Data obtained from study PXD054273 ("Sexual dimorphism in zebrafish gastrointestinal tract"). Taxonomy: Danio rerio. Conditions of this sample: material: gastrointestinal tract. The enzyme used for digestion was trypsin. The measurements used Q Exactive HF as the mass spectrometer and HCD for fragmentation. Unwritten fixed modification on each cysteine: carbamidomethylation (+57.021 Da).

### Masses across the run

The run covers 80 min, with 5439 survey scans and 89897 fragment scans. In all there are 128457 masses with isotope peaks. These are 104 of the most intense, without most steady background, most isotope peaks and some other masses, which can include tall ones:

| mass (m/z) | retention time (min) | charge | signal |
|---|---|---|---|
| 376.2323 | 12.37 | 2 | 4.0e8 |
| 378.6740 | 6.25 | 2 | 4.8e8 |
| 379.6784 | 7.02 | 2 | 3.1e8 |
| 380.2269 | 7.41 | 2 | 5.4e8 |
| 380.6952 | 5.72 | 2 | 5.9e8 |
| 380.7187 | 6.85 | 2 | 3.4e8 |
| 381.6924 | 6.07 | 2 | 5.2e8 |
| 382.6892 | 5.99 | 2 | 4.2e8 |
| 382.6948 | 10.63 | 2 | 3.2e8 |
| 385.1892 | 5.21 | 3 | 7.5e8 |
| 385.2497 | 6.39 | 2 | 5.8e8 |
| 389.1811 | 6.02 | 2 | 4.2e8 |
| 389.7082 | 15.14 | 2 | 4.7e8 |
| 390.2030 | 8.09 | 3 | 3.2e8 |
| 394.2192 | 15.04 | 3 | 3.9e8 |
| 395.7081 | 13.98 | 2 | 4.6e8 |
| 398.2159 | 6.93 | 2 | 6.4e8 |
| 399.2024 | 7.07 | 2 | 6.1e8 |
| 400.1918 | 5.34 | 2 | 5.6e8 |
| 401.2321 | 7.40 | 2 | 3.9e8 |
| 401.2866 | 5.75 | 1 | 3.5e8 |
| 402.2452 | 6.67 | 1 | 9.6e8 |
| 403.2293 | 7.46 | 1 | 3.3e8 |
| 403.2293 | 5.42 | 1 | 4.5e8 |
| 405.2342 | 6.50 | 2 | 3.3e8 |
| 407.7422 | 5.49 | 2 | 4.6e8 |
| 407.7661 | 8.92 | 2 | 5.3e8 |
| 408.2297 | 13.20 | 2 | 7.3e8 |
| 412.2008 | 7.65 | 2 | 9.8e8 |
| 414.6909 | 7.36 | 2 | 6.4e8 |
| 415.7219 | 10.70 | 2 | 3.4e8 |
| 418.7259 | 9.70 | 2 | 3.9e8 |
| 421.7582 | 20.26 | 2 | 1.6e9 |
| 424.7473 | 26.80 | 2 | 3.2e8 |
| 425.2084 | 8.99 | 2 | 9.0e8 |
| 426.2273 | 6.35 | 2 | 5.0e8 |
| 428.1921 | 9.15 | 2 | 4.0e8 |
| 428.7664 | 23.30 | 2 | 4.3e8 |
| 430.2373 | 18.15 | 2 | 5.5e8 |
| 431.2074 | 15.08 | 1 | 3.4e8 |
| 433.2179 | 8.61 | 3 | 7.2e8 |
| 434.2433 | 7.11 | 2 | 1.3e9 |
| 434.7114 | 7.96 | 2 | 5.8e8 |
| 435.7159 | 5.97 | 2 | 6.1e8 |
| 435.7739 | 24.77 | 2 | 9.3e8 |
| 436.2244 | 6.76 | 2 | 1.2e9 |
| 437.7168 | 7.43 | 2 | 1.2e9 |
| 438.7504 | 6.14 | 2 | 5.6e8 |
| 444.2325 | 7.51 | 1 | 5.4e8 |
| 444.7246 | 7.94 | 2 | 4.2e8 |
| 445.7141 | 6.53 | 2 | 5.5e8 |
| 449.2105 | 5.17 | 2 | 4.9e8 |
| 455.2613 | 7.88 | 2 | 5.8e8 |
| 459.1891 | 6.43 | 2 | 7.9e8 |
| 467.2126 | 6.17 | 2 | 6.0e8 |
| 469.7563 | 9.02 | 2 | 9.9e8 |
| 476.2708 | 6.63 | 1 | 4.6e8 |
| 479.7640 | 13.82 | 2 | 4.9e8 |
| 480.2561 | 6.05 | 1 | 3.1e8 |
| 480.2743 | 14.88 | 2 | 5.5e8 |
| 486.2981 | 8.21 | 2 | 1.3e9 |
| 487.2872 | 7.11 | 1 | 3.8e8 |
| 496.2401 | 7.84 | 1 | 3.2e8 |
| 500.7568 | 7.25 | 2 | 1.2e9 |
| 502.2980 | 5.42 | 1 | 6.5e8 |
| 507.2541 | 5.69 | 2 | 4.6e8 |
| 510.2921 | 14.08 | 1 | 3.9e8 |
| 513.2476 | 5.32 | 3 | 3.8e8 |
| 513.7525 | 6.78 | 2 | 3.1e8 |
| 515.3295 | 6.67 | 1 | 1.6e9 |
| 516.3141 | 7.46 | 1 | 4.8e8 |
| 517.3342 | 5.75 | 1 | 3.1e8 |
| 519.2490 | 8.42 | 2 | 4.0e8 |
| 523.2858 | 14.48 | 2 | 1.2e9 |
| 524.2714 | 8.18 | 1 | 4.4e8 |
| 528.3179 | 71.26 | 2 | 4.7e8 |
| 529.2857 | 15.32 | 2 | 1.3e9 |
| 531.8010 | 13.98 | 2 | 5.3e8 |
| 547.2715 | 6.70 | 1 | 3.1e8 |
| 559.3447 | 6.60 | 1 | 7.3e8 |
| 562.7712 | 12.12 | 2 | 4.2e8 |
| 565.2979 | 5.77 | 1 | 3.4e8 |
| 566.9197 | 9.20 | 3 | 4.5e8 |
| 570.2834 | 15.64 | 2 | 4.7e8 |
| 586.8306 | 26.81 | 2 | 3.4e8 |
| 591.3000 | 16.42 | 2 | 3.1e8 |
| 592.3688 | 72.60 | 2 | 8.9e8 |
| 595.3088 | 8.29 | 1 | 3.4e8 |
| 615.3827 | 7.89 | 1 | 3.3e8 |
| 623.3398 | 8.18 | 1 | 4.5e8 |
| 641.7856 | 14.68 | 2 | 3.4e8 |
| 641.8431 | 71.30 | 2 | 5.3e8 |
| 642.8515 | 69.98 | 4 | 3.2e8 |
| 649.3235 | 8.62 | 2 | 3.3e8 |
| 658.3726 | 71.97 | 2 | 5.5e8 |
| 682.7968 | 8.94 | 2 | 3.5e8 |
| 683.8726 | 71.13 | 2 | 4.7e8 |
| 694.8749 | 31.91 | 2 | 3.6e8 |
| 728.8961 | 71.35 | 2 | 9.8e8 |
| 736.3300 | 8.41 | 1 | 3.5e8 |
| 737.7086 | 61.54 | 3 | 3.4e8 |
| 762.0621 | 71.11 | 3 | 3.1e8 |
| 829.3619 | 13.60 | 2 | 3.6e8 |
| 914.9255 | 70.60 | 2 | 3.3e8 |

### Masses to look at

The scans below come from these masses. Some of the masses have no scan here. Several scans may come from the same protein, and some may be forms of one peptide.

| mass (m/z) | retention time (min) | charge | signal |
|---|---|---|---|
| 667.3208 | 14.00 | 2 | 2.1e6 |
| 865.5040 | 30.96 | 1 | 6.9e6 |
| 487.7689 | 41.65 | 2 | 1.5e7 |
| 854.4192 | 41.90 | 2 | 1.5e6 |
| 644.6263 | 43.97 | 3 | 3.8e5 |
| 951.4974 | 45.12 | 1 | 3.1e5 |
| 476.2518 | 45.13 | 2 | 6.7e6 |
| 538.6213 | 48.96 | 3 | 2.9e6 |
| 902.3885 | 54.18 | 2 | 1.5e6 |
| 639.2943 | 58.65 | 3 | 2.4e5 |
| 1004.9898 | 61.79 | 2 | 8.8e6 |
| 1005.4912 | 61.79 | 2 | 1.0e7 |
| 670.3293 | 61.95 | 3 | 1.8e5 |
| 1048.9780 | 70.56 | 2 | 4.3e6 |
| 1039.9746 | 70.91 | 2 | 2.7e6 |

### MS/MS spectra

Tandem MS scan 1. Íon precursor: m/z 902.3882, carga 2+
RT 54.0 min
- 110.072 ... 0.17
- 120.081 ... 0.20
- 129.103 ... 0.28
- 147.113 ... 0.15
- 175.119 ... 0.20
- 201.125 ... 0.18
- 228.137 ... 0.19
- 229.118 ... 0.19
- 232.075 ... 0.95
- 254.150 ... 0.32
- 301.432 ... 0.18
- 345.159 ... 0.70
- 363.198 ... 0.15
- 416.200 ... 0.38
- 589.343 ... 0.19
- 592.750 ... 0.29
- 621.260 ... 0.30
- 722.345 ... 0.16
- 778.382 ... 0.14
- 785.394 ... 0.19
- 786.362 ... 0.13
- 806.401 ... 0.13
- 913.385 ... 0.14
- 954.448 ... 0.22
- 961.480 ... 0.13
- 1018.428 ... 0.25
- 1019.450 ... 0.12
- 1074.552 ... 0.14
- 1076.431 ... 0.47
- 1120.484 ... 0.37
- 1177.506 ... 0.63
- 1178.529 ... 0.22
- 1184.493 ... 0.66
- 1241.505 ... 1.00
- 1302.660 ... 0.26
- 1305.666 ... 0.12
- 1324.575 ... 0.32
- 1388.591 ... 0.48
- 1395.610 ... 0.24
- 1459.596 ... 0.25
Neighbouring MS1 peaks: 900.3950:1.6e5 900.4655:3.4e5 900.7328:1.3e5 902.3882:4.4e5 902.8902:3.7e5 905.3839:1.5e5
Peptide call: ACIAFGPGEDM[Oxidation]FESTR
Reliability: 0.99
Alternative assignments: none close
Peak identities: 120.081 -> imm F, 175.119 -> y1, 232.075 -> b2, 345.159 -> b3, 363.198 -> y3, 416.200 -> b4, 592.750 -> y10++, 621.260 -> y11++, 722.345 -> y6-CH4SO, 1018.428 -> b10, 1120.484 -> y10-CH4SO, 1177.506 -> y11-CH4SO, 1184.493 -> y10, 1241.505 -> y11, 1324.575 -> y12-CH4SO, 1388.591 -> y12, 1395.610 -> y13-CH4SO, 1459.596 -> y13

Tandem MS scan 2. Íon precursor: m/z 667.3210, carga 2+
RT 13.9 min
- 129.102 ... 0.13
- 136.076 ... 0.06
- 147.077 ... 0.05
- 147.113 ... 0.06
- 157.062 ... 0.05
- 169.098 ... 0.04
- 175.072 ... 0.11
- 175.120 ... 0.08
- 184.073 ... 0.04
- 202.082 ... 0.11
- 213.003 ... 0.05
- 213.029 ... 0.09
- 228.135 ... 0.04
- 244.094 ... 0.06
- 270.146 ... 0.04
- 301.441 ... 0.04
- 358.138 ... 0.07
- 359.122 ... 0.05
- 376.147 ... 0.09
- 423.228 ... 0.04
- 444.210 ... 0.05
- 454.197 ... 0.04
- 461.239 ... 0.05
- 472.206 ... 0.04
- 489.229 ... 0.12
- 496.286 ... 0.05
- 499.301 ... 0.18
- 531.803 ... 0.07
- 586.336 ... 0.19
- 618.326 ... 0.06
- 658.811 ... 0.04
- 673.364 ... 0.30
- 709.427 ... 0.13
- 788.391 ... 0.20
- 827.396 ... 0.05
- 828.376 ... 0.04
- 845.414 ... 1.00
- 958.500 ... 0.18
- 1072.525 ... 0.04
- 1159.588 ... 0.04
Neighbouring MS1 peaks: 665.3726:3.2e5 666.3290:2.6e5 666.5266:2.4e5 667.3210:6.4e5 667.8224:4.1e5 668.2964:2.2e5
Peptide call: SSSNLGDSSPNIR
Reliability: 0.99
Alternative assignments: none close
Peak identities: 147.077 -> a2, 157.062 -> b2-H2O, 175.072 -> b2, 175.120 -> y1, 184.073 -> int. SN-H2O, 202.082 -> int. SN, 228.135 -> int. NL, 244.094 -> b3-H2O, 358.138 -> b4-H2O, 359.122 -> b4-NH3, 376.147 -> b4, 461.239 -> a5, 472.206 -> b5-NH3, 489.229 -> b5, 499.301 -> y4, 586.336 -> y5, 658.811 -> p-NH3++, 673.364 -> y6, 788.391 -> y7, 827.396 -> y8-H2O, 845.414 -> y8, 958.500 -> y9

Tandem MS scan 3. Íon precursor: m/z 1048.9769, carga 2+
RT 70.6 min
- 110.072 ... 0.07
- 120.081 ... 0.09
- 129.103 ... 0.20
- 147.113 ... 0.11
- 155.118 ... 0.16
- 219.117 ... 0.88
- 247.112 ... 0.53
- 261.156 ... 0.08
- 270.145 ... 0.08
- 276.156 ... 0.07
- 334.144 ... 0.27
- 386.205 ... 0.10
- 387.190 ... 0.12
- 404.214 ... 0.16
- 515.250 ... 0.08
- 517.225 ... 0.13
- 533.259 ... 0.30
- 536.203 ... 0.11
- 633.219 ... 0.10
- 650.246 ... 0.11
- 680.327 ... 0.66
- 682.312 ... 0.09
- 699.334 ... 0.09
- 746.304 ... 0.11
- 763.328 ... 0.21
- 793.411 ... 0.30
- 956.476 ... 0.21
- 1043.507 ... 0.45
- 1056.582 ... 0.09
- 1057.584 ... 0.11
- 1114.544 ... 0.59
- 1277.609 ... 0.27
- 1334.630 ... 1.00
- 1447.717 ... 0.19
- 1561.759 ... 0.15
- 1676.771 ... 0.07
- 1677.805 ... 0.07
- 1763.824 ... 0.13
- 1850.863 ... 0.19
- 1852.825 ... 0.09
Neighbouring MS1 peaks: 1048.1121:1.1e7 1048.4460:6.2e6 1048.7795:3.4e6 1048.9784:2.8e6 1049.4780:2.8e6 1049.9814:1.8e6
Peptide call: M[Oxidation]VSSDNLGYASYIFEQEK
Reliability: 0.99
Alternative assignments: none close
Peak identities: 120.081 -> imm F, 129.103 -> y1-H2O, 147.113 -> y1, 219.117 -> a2, 247.112 -> b2, 270.145 -> b3-CH4SO, 276.156 -> y2, 334.144 -> b3, 386.205 -> y3-H2O, 387.190 -> y3-NH3, 404.214 -> y3, 515.250 -> y4-H2O, 533.259 -> y4, 536.203 -> b5, 633.219 -> b6-NH3, 650.246 -> b6, 680.327 -> y5, 699.334 -> b7-CH4SO, 746.304 -> b7-NH3, 763.328 -> b7, 793.411 -> y6, 956.476 -> y7, 1043.507 -> y8, 1114.544 -> y9, 1277.609 -> y10, 1334.630 -> y11, 1447.717 -> y12, 1561.759 -> y13, 1676.771 -> y14, 1763.824 -> y15, 1850.863 -> y16

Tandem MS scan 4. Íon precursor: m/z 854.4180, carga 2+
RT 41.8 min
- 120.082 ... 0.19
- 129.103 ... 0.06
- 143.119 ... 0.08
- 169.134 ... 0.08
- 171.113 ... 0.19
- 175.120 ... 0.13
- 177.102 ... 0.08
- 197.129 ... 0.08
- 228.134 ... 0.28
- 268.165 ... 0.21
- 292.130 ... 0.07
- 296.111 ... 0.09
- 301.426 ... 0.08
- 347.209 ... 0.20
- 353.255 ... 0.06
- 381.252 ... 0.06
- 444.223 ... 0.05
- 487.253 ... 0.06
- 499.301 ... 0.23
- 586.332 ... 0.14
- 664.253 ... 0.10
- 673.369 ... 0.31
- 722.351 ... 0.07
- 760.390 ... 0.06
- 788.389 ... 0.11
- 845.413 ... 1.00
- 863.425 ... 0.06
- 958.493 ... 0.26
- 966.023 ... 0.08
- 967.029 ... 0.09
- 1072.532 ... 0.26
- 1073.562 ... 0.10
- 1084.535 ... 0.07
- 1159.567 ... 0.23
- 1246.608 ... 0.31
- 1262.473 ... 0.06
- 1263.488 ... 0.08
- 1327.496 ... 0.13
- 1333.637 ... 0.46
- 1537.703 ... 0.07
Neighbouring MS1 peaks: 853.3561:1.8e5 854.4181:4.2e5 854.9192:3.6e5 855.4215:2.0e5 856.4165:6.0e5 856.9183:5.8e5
Compared with scan 2, this peptide measures about 374.19 Da heavier. The peaks in common include that scan's y1, y4, y5, y6, y7, y8 and y9. Shifted by that mass: that scan's b5 to 863.425 (b9 here).
Peptide call: VAGFSSSNLGDSSPNIR
Reliability: 0.99
Alternative assignments: none close
Peak identities: 120.082 -> imm F, 143.119 -> a2, 171.113 -> b2, 175.120 -> y1, 228.134 -> b3, 292.130 -> int. GFS, 444.223 -> b5-H2O, 499.301 -> y4, 586.332 -> y5, 673.369 -> y6, 788.389 -> y7, 845.413 -> y8, 863.425 -> b9, 958.493 -> y9, 1072.532 -> y10, 1159.567 -> y11, 1246.608 -> y12, 1333.637 -> y13, 1537.703 -> y15

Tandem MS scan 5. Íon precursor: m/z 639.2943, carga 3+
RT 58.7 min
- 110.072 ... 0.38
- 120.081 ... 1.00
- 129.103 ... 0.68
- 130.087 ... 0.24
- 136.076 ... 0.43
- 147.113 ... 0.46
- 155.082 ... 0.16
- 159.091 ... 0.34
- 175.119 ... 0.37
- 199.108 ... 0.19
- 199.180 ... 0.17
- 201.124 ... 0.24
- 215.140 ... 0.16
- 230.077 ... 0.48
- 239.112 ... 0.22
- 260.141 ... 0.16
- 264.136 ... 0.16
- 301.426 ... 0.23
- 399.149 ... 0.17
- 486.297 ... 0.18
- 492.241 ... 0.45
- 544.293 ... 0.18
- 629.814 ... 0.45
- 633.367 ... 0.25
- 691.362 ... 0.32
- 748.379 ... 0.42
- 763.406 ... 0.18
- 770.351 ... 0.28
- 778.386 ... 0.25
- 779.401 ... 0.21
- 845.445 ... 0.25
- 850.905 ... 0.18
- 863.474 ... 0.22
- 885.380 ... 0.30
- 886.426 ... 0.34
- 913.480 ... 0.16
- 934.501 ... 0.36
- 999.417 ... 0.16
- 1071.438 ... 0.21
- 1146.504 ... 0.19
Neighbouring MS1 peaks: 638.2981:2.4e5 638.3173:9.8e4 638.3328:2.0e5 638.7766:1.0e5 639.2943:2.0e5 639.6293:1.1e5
Peptide call: KACIAFGPGEDMFESTR
Reliability: 0.99
Alternative assignments: none close
Peak identities: 120.081 -> imm F, 175.119 -> y1, 264.136 -> b5-NH3++, 399.149 -> int. PGED, 492.241 -> y4, 544.293 -> b5, 691.362 -> b6, 748.379 -> b7, 770.351 -> y6, 845.445 -> b8, 885.380 -> y7, 1071.438 -> y9

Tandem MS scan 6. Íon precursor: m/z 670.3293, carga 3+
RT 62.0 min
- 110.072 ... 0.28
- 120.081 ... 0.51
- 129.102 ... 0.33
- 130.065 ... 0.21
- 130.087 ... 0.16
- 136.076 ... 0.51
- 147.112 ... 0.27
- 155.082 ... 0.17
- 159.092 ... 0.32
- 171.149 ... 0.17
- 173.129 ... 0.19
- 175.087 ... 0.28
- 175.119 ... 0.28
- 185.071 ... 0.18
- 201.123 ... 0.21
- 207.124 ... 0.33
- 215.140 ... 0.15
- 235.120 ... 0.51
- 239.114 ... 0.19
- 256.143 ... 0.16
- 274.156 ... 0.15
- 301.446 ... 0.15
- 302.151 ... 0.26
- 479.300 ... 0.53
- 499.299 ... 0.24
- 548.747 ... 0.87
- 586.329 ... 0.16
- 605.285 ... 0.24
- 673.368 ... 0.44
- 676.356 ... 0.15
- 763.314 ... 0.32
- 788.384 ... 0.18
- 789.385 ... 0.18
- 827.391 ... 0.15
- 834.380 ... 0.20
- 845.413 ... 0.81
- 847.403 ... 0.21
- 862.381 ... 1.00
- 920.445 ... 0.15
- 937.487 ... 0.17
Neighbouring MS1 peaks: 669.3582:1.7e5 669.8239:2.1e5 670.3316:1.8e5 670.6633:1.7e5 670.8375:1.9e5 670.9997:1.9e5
Relative to scan 4, the neutral mass is about 301.14 Da heavier. The peaks in common include scan 4's y1, y4, y5, y6, y7 and y8.
Peptide call: GPFVAGFSSSNLGDSSPNIR
Reliability: 0.90
Alternative assignments: none close
Peak identities: 120.081 -> imm F, 155.082 -> b2, 175.119 -> y1, 274.156 -> a3, 302.151 -> b3, 499.299 -> y4, 586.329 -> y5, 673.368 -> y6, 788.384 -> y7, 789.385 -> y7 iso1, 845.413 -> y8

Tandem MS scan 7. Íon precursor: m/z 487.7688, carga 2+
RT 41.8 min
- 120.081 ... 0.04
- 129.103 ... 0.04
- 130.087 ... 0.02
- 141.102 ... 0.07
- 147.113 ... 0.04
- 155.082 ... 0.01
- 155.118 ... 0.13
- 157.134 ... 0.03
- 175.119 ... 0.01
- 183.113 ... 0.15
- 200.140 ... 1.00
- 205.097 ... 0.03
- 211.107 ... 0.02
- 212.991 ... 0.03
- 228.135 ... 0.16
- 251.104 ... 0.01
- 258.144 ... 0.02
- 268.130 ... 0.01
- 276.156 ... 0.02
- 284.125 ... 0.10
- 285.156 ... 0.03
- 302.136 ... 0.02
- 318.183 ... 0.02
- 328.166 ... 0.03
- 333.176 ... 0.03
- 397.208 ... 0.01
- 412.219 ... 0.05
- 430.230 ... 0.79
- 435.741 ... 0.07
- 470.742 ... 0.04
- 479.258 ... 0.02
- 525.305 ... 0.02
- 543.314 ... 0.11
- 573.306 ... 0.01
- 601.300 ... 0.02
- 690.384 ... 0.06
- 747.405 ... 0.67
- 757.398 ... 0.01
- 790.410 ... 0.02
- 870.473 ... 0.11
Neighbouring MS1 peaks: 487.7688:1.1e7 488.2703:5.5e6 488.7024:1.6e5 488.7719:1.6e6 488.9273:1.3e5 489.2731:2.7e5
Peptide call: NIGFLPGEK
Reliability: 0.99
Alternative assignments: none close
Peak identities: 120.081 -> imm F, 129.103 -> y1-H2O, 130.087 -> y1-NH3, 147.113 -> y1, 155.082 -> int. PG, 200.140 -> a2, 205.097 -> int. GF, 211.107 -> b2-NH3, 228.135 -> b2, 258.144 -> y2-H2O, 268.130 -> b3-NH3, 276.156 -> y2, 284.125 -> int. PGE, 285.156 -> b3, 318.183 -> int. IGF, 333.176 -> y3, 397.208 -> int. LPGE, 412.219 -> y4-H2O, 430.230 -> y4, 479.258 -> p-NH3++, 525.305 -> y5-H2O, 543.314 -> y5, 690.384 -> y6, 747.405 -> y7

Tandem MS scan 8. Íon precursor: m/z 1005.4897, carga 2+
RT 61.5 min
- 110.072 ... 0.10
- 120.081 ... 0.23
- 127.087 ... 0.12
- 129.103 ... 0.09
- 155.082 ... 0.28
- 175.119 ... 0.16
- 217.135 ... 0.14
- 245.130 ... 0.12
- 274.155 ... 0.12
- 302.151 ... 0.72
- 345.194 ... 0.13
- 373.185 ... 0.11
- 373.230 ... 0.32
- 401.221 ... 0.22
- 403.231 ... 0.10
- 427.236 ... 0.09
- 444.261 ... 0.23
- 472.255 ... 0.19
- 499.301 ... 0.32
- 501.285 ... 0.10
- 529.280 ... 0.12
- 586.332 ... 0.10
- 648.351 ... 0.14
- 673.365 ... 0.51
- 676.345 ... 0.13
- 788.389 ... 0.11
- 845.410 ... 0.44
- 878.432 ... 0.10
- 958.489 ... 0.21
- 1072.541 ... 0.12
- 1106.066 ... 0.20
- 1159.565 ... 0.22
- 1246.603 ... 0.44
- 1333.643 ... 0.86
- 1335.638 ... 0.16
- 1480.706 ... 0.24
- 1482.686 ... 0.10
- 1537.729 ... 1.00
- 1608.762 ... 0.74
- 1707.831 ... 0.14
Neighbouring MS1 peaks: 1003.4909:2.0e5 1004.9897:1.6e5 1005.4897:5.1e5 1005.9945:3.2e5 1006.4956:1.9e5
Peptide call: GPFVAGFSSSNLGDSSPNIR picked at isotope +1
Reliability: 0.99
Alternative assignments: none close
Peak identities: 120.081 -> imm F, 127.087 -> a2, 155.082 -> b2, 175.119 -> y1, 217.135 -> int. PF-CO, 245.130 -> int. PF, 274.155 -> a3, 302.151 -> b3, 401.221 -> b4, 444.261 -> a5, 472.255 -> b5, 499.301 -> y4, 501.285 -> a6, 529.280 -> b6, 586.332 -> y5, 648.351 -> a7, 673.365 -> y6, 676.345 -> b7, 788.389 -> y7, 845.410 -> y8, 958.489 -> y9, 1072.541 -> y10, 1159.565 -> y11, 1246.603 -> y12, 1333.643 -> y13, 1480.706 -> y14, 1537.729 -> y15, 1608.762 -> y16, 1707.831 -> y17

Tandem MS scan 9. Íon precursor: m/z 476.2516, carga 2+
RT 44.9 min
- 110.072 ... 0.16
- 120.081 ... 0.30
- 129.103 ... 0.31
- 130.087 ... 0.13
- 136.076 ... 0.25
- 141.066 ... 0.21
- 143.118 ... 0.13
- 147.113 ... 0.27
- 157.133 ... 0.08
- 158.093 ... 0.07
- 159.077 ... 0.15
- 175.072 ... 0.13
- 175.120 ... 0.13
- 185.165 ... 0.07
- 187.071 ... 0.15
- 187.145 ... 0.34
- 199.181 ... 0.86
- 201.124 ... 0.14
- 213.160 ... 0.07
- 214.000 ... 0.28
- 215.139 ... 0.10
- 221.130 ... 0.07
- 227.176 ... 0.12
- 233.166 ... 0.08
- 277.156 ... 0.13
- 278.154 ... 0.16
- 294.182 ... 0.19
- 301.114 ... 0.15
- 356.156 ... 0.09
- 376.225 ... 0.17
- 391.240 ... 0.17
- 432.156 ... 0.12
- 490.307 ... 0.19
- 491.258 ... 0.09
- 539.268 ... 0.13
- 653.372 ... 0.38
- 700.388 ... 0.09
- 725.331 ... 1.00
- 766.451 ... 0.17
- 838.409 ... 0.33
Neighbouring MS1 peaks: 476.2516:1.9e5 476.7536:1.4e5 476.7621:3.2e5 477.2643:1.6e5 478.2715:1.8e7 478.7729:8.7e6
Peptide call: IIGENMFK
Reliability: 0.99
Alternative assignments: none close
Peak identities: 120.081 -> imm F, 129.103 -> y1-H2O, 130.087 -> y1-NH3, 147.113 -> y1, 199.181 -> a2, 227.176 -> b2, 277.156 -> y2-NH3, 294.182 -> y2, 301.114 -> int. GEN, 432.156 -> int. GENM, 539.268 -> y4, 725.331 -> y6, 838.409 -> y7
Probably mixed in: ADIYVIMK [z=2] - 187.071 -> b2, 278.154 -> y2, 391.240 -> y3, 490.307 -> y4, 653.372 -> y5, 766.451 -> y6

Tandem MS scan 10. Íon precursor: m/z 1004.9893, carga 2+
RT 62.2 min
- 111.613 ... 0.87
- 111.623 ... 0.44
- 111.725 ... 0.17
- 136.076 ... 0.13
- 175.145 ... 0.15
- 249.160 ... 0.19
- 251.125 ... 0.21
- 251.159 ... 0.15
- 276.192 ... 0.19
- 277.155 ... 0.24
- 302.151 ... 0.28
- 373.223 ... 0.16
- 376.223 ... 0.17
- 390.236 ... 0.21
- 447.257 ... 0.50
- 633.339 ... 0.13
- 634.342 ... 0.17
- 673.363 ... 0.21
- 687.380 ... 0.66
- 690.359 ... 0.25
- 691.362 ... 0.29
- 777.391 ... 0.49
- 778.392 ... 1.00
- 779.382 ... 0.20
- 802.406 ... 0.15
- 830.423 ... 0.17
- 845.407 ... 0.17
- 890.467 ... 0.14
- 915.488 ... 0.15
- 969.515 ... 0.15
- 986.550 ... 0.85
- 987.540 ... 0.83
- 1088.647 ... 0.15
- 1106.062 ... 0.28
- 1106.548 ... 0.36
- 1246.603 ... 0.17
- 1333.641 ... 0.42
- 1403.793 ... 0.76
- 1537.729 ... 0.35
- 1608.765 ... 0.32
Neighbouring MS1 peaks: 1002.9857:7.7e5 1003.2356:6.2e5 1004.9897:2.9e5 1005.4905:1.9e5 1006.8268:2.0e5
The same neutral mass as scan 6, at another charge and at about the same time. Recurring here: that scan's b3, y6 and y8.
Peptide call: GPFVAGFSSSNLGDSSPNIR
Reliability: 0.90
Alternative assignments: none close
Peak identities: 302.151 -> b3, 673.363 -> y6, 845.407 -> y8, 1246.603 -> y12, 1333.641 -> y13, 1537.729 -> y15, 1608.765 -> y16

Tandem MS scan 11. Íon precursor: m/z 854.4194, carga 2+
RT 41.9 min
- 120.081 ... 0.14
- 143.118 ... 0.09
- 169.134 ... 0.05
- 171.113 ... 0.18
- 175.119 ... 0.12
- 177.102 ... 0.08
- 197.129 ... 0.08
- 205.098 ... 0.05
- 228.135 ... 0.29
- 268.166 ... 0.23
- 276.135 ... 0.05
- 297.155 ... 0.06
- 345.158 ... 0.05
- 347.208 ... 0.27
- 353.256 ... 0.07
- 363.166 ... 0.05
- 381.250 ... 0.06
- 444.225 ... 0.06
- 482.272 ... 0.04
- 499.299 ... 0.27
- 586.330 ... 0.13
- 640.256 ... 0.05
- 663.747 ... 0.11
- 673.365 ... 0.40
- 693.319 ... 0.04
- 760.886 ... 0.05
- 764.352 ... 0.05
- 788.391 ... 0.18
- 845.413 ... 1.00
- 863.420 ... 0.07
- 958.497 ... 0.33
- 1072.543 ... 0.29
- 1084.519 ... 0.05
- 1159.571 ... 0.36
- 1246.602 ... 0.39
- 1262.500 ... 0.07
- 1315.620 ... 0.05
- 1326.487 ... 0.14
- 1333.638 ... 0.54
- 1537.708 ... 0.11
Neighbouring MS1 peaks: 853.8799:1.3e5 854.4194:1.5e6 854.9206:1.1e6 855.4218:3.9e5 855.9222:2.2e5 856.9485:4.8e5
Same precursor as scan 4 and at about the same time. Shared peaks include scan 4's y6, y7, y8, y9, y10, y11, y12 and y13.
Peptide call: VAGFSSSNLGDSSPNIR
Reliability: 0.99
Alternative assignments: none close
Peak identities: 120.081 -> imm F, 143.118 -> a2, 171.113 -> b2, 175.119 -> y1, 177.102 -> int. GF-CO, 205.098 -> int. GF, 228.135 -> b3, 276.135 -> int. AGF, 363.166 -> int. AGFS, 444.225 -> b5-H2O, 482.272 -> y4-NH3, 499.299 -> y4, 586.330 -> y5, 673.365 -> y6, 788.391 -> y7, 845.413 -> y8, 863.420 -> b9, 958.497 -> y9, 1072.543 -> y10, 1159.571 -> y11, 1246.602 -> y12, 1315.620 -> y13-H2O, 1333.638 -> y13

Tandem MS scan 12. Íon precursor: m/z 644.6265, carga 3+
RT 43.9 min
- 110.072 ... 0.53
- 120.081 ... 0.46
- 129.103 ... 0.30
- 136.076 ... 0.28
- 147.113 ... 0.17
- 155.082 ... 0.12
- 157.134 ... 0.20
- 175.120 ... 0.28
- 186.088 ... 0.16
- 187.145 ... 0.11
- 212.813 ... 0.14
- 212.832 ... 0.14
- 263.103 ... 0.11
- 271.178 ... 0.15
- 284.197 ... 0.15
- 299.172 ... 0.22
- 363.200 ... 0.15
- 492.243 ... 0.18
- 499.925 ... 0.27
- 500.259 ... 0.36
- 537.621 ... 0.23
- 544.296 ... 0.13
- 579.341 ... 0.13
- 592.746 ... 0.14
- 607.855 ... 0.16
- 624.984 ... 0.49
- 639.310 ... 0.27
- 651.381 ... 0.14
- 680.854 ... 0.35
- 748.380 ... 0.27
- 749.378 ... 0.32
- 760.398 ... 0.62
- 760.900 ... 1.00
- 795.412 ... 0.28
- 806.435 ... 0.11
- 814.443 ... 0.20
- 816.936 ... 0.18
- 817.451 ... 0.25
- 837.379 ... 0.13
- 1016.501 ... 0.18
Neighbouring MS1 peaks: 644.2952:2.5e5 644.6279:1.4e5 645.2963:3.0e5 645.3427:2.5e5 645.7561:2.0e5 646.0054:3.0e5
Relative to scan 5, the neutral mass is about 16.00 Da heavier. Recurring here: scan 5's b5, b7, y1 and y4.
Peptide call: KACIAFGPGEDM[Oxidation]FESTR
Reliability: 0.90
Alternative assignments: none close
Peak identities: 120.081 -> imm F, 175.120 -> y1, 363.200 -> y3, 492.243 -> y4, 544.296 -> b5, 592.746 -> y10++, 639.310 -> y5, 748.380 -> b7, 837.379 -> y7-CH4SO

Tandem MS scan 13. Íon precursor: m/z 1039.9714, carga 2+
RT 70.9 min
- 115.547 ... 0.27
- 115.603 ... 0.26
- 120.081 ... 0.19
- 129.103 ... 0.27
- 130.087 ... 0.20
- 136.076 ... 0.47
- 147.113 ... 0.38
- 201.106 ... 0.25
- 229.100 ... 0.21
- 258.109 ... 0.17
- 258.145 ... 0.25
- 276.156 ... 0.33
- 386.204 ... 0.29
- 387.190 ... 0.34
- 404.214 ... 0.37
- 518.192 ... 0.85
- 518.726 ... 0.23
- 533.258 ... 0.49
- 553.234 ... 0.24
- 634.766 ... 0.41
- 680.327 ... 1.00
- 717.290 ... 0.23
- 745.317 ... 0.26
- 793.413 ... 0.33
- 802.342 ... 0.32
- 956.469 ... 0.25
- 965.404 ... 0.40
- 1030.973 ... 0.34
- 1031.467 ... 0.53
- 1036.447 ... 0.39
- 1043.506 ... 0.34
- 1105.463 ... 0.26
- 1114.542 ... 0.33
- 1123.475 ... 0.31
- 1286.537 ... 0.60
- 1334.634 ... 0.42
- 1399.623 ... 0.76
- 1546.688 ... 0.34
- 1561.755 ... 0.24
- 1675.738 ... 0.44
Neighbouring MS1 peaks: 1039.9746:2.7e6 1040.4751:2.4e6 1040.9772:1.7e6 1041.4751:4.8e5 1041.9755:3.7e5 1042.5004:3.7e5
Peptide call: M[Oxidation]VSSD[Dehydrated]NLGYASYIFEQEK
Reliability: 0.25
Alternative assignments: M[Oxidation]VS[Dehydrated]SDNLGYASYIFEQEK (0.25); M[Oxidation]VSS[Dehydrated]DNLGYASYIFEQEK (0.25); another sequence or form (0.25)
Same sequence; the site is what is uncertain.
Peak identities (first sequence): 120.081 -> imm F, 129.103 -> y1-H2O, 130.087 -> y1-NH3, 136.076 -> imm Y, 147.113 -> y1, 229.100 -> b2-H2O, 258.109 -> int. EQ, 258.145 -> y2-H2O, 276.156 -> y2, 386.204 -> y3-H2O, 387.190 -> y3-NH3, 404.214 -> y3, 518.192 -> b5, 533.258 -> y4, 680.327 -> y5, 745.317 -> b7, 793.413 -> y6, 802.342 -> b8, 956.469 -> y7, 965.404 -> b9, 1030.973 -> p-H2O++, 1031.467 -> p-NH3++, 1036.447 -> b10, 1043.506 -> y8, 1105.463 -> b11-H2O, 1114.542 -> y9, 1123.475 -> b11, 1286.537 -> b12, 1334.634 -> y11, 1399.623 -> b13, 1546.688 -> b14, 1561.755 -> y13, 1675.738 -> b15

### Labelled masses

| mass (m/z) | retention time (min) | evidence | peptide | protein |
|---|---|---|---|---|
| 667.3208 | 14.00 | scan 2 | SSSNLGDSSPNIR | asah2 |
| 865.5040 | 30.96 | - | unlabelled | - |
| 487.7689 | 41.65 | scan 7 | NIGFLPGEK | asah2 |
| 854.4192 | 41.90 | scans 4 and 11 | VAGFSSSNLGDSSPNIR | asah2 |
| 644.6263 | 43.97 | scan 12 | KACIAFGPGEDM[Oxidation]FESTR | asah2 |
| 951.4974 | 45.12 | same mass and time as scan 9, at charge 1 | IIGENMFK | asah2 |
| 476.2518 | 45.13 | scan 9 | IIGENMFK | asah2 |
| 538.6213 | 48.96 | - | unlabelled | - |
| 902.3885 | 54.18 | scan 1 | ACIAFGPGEDM[Oxidation]FESTR | asah2 |
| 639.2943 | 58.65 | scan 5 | KACIAFGPGEDMFESTR | asah2 |
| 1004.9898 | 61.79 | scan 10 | GPFVAGFSSSNLGDSSPNIR | asah2 |
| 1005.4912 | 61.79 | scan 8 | GPFVAGFSSSNLGDSSPNIR picked at isotope +1 | asah2 |
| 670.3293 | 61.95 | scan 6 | GPFVAGFSSSNLGDSSPNIR | asah2 |
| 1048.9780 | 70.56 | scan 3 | M[Oxidation]VSSDNLGYASYIFEQEK | asah2 |
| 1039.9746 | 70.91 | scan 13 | M[Oxidation]VSSD[Dehydrated]NLGYASYIFEQEK (only a guess) | asah2, if the peptide is right |

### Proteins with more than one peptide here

- Scans 1, 2, 3, 4, 5, 6, 7, 8, 9, 10, 11 and 12: 8 peptides of Neutral ceramidase (asah2, Q5W7F1). These scans cover residues 270-316 and 340-364 of its 743 residues. Scan 13 may belong here too.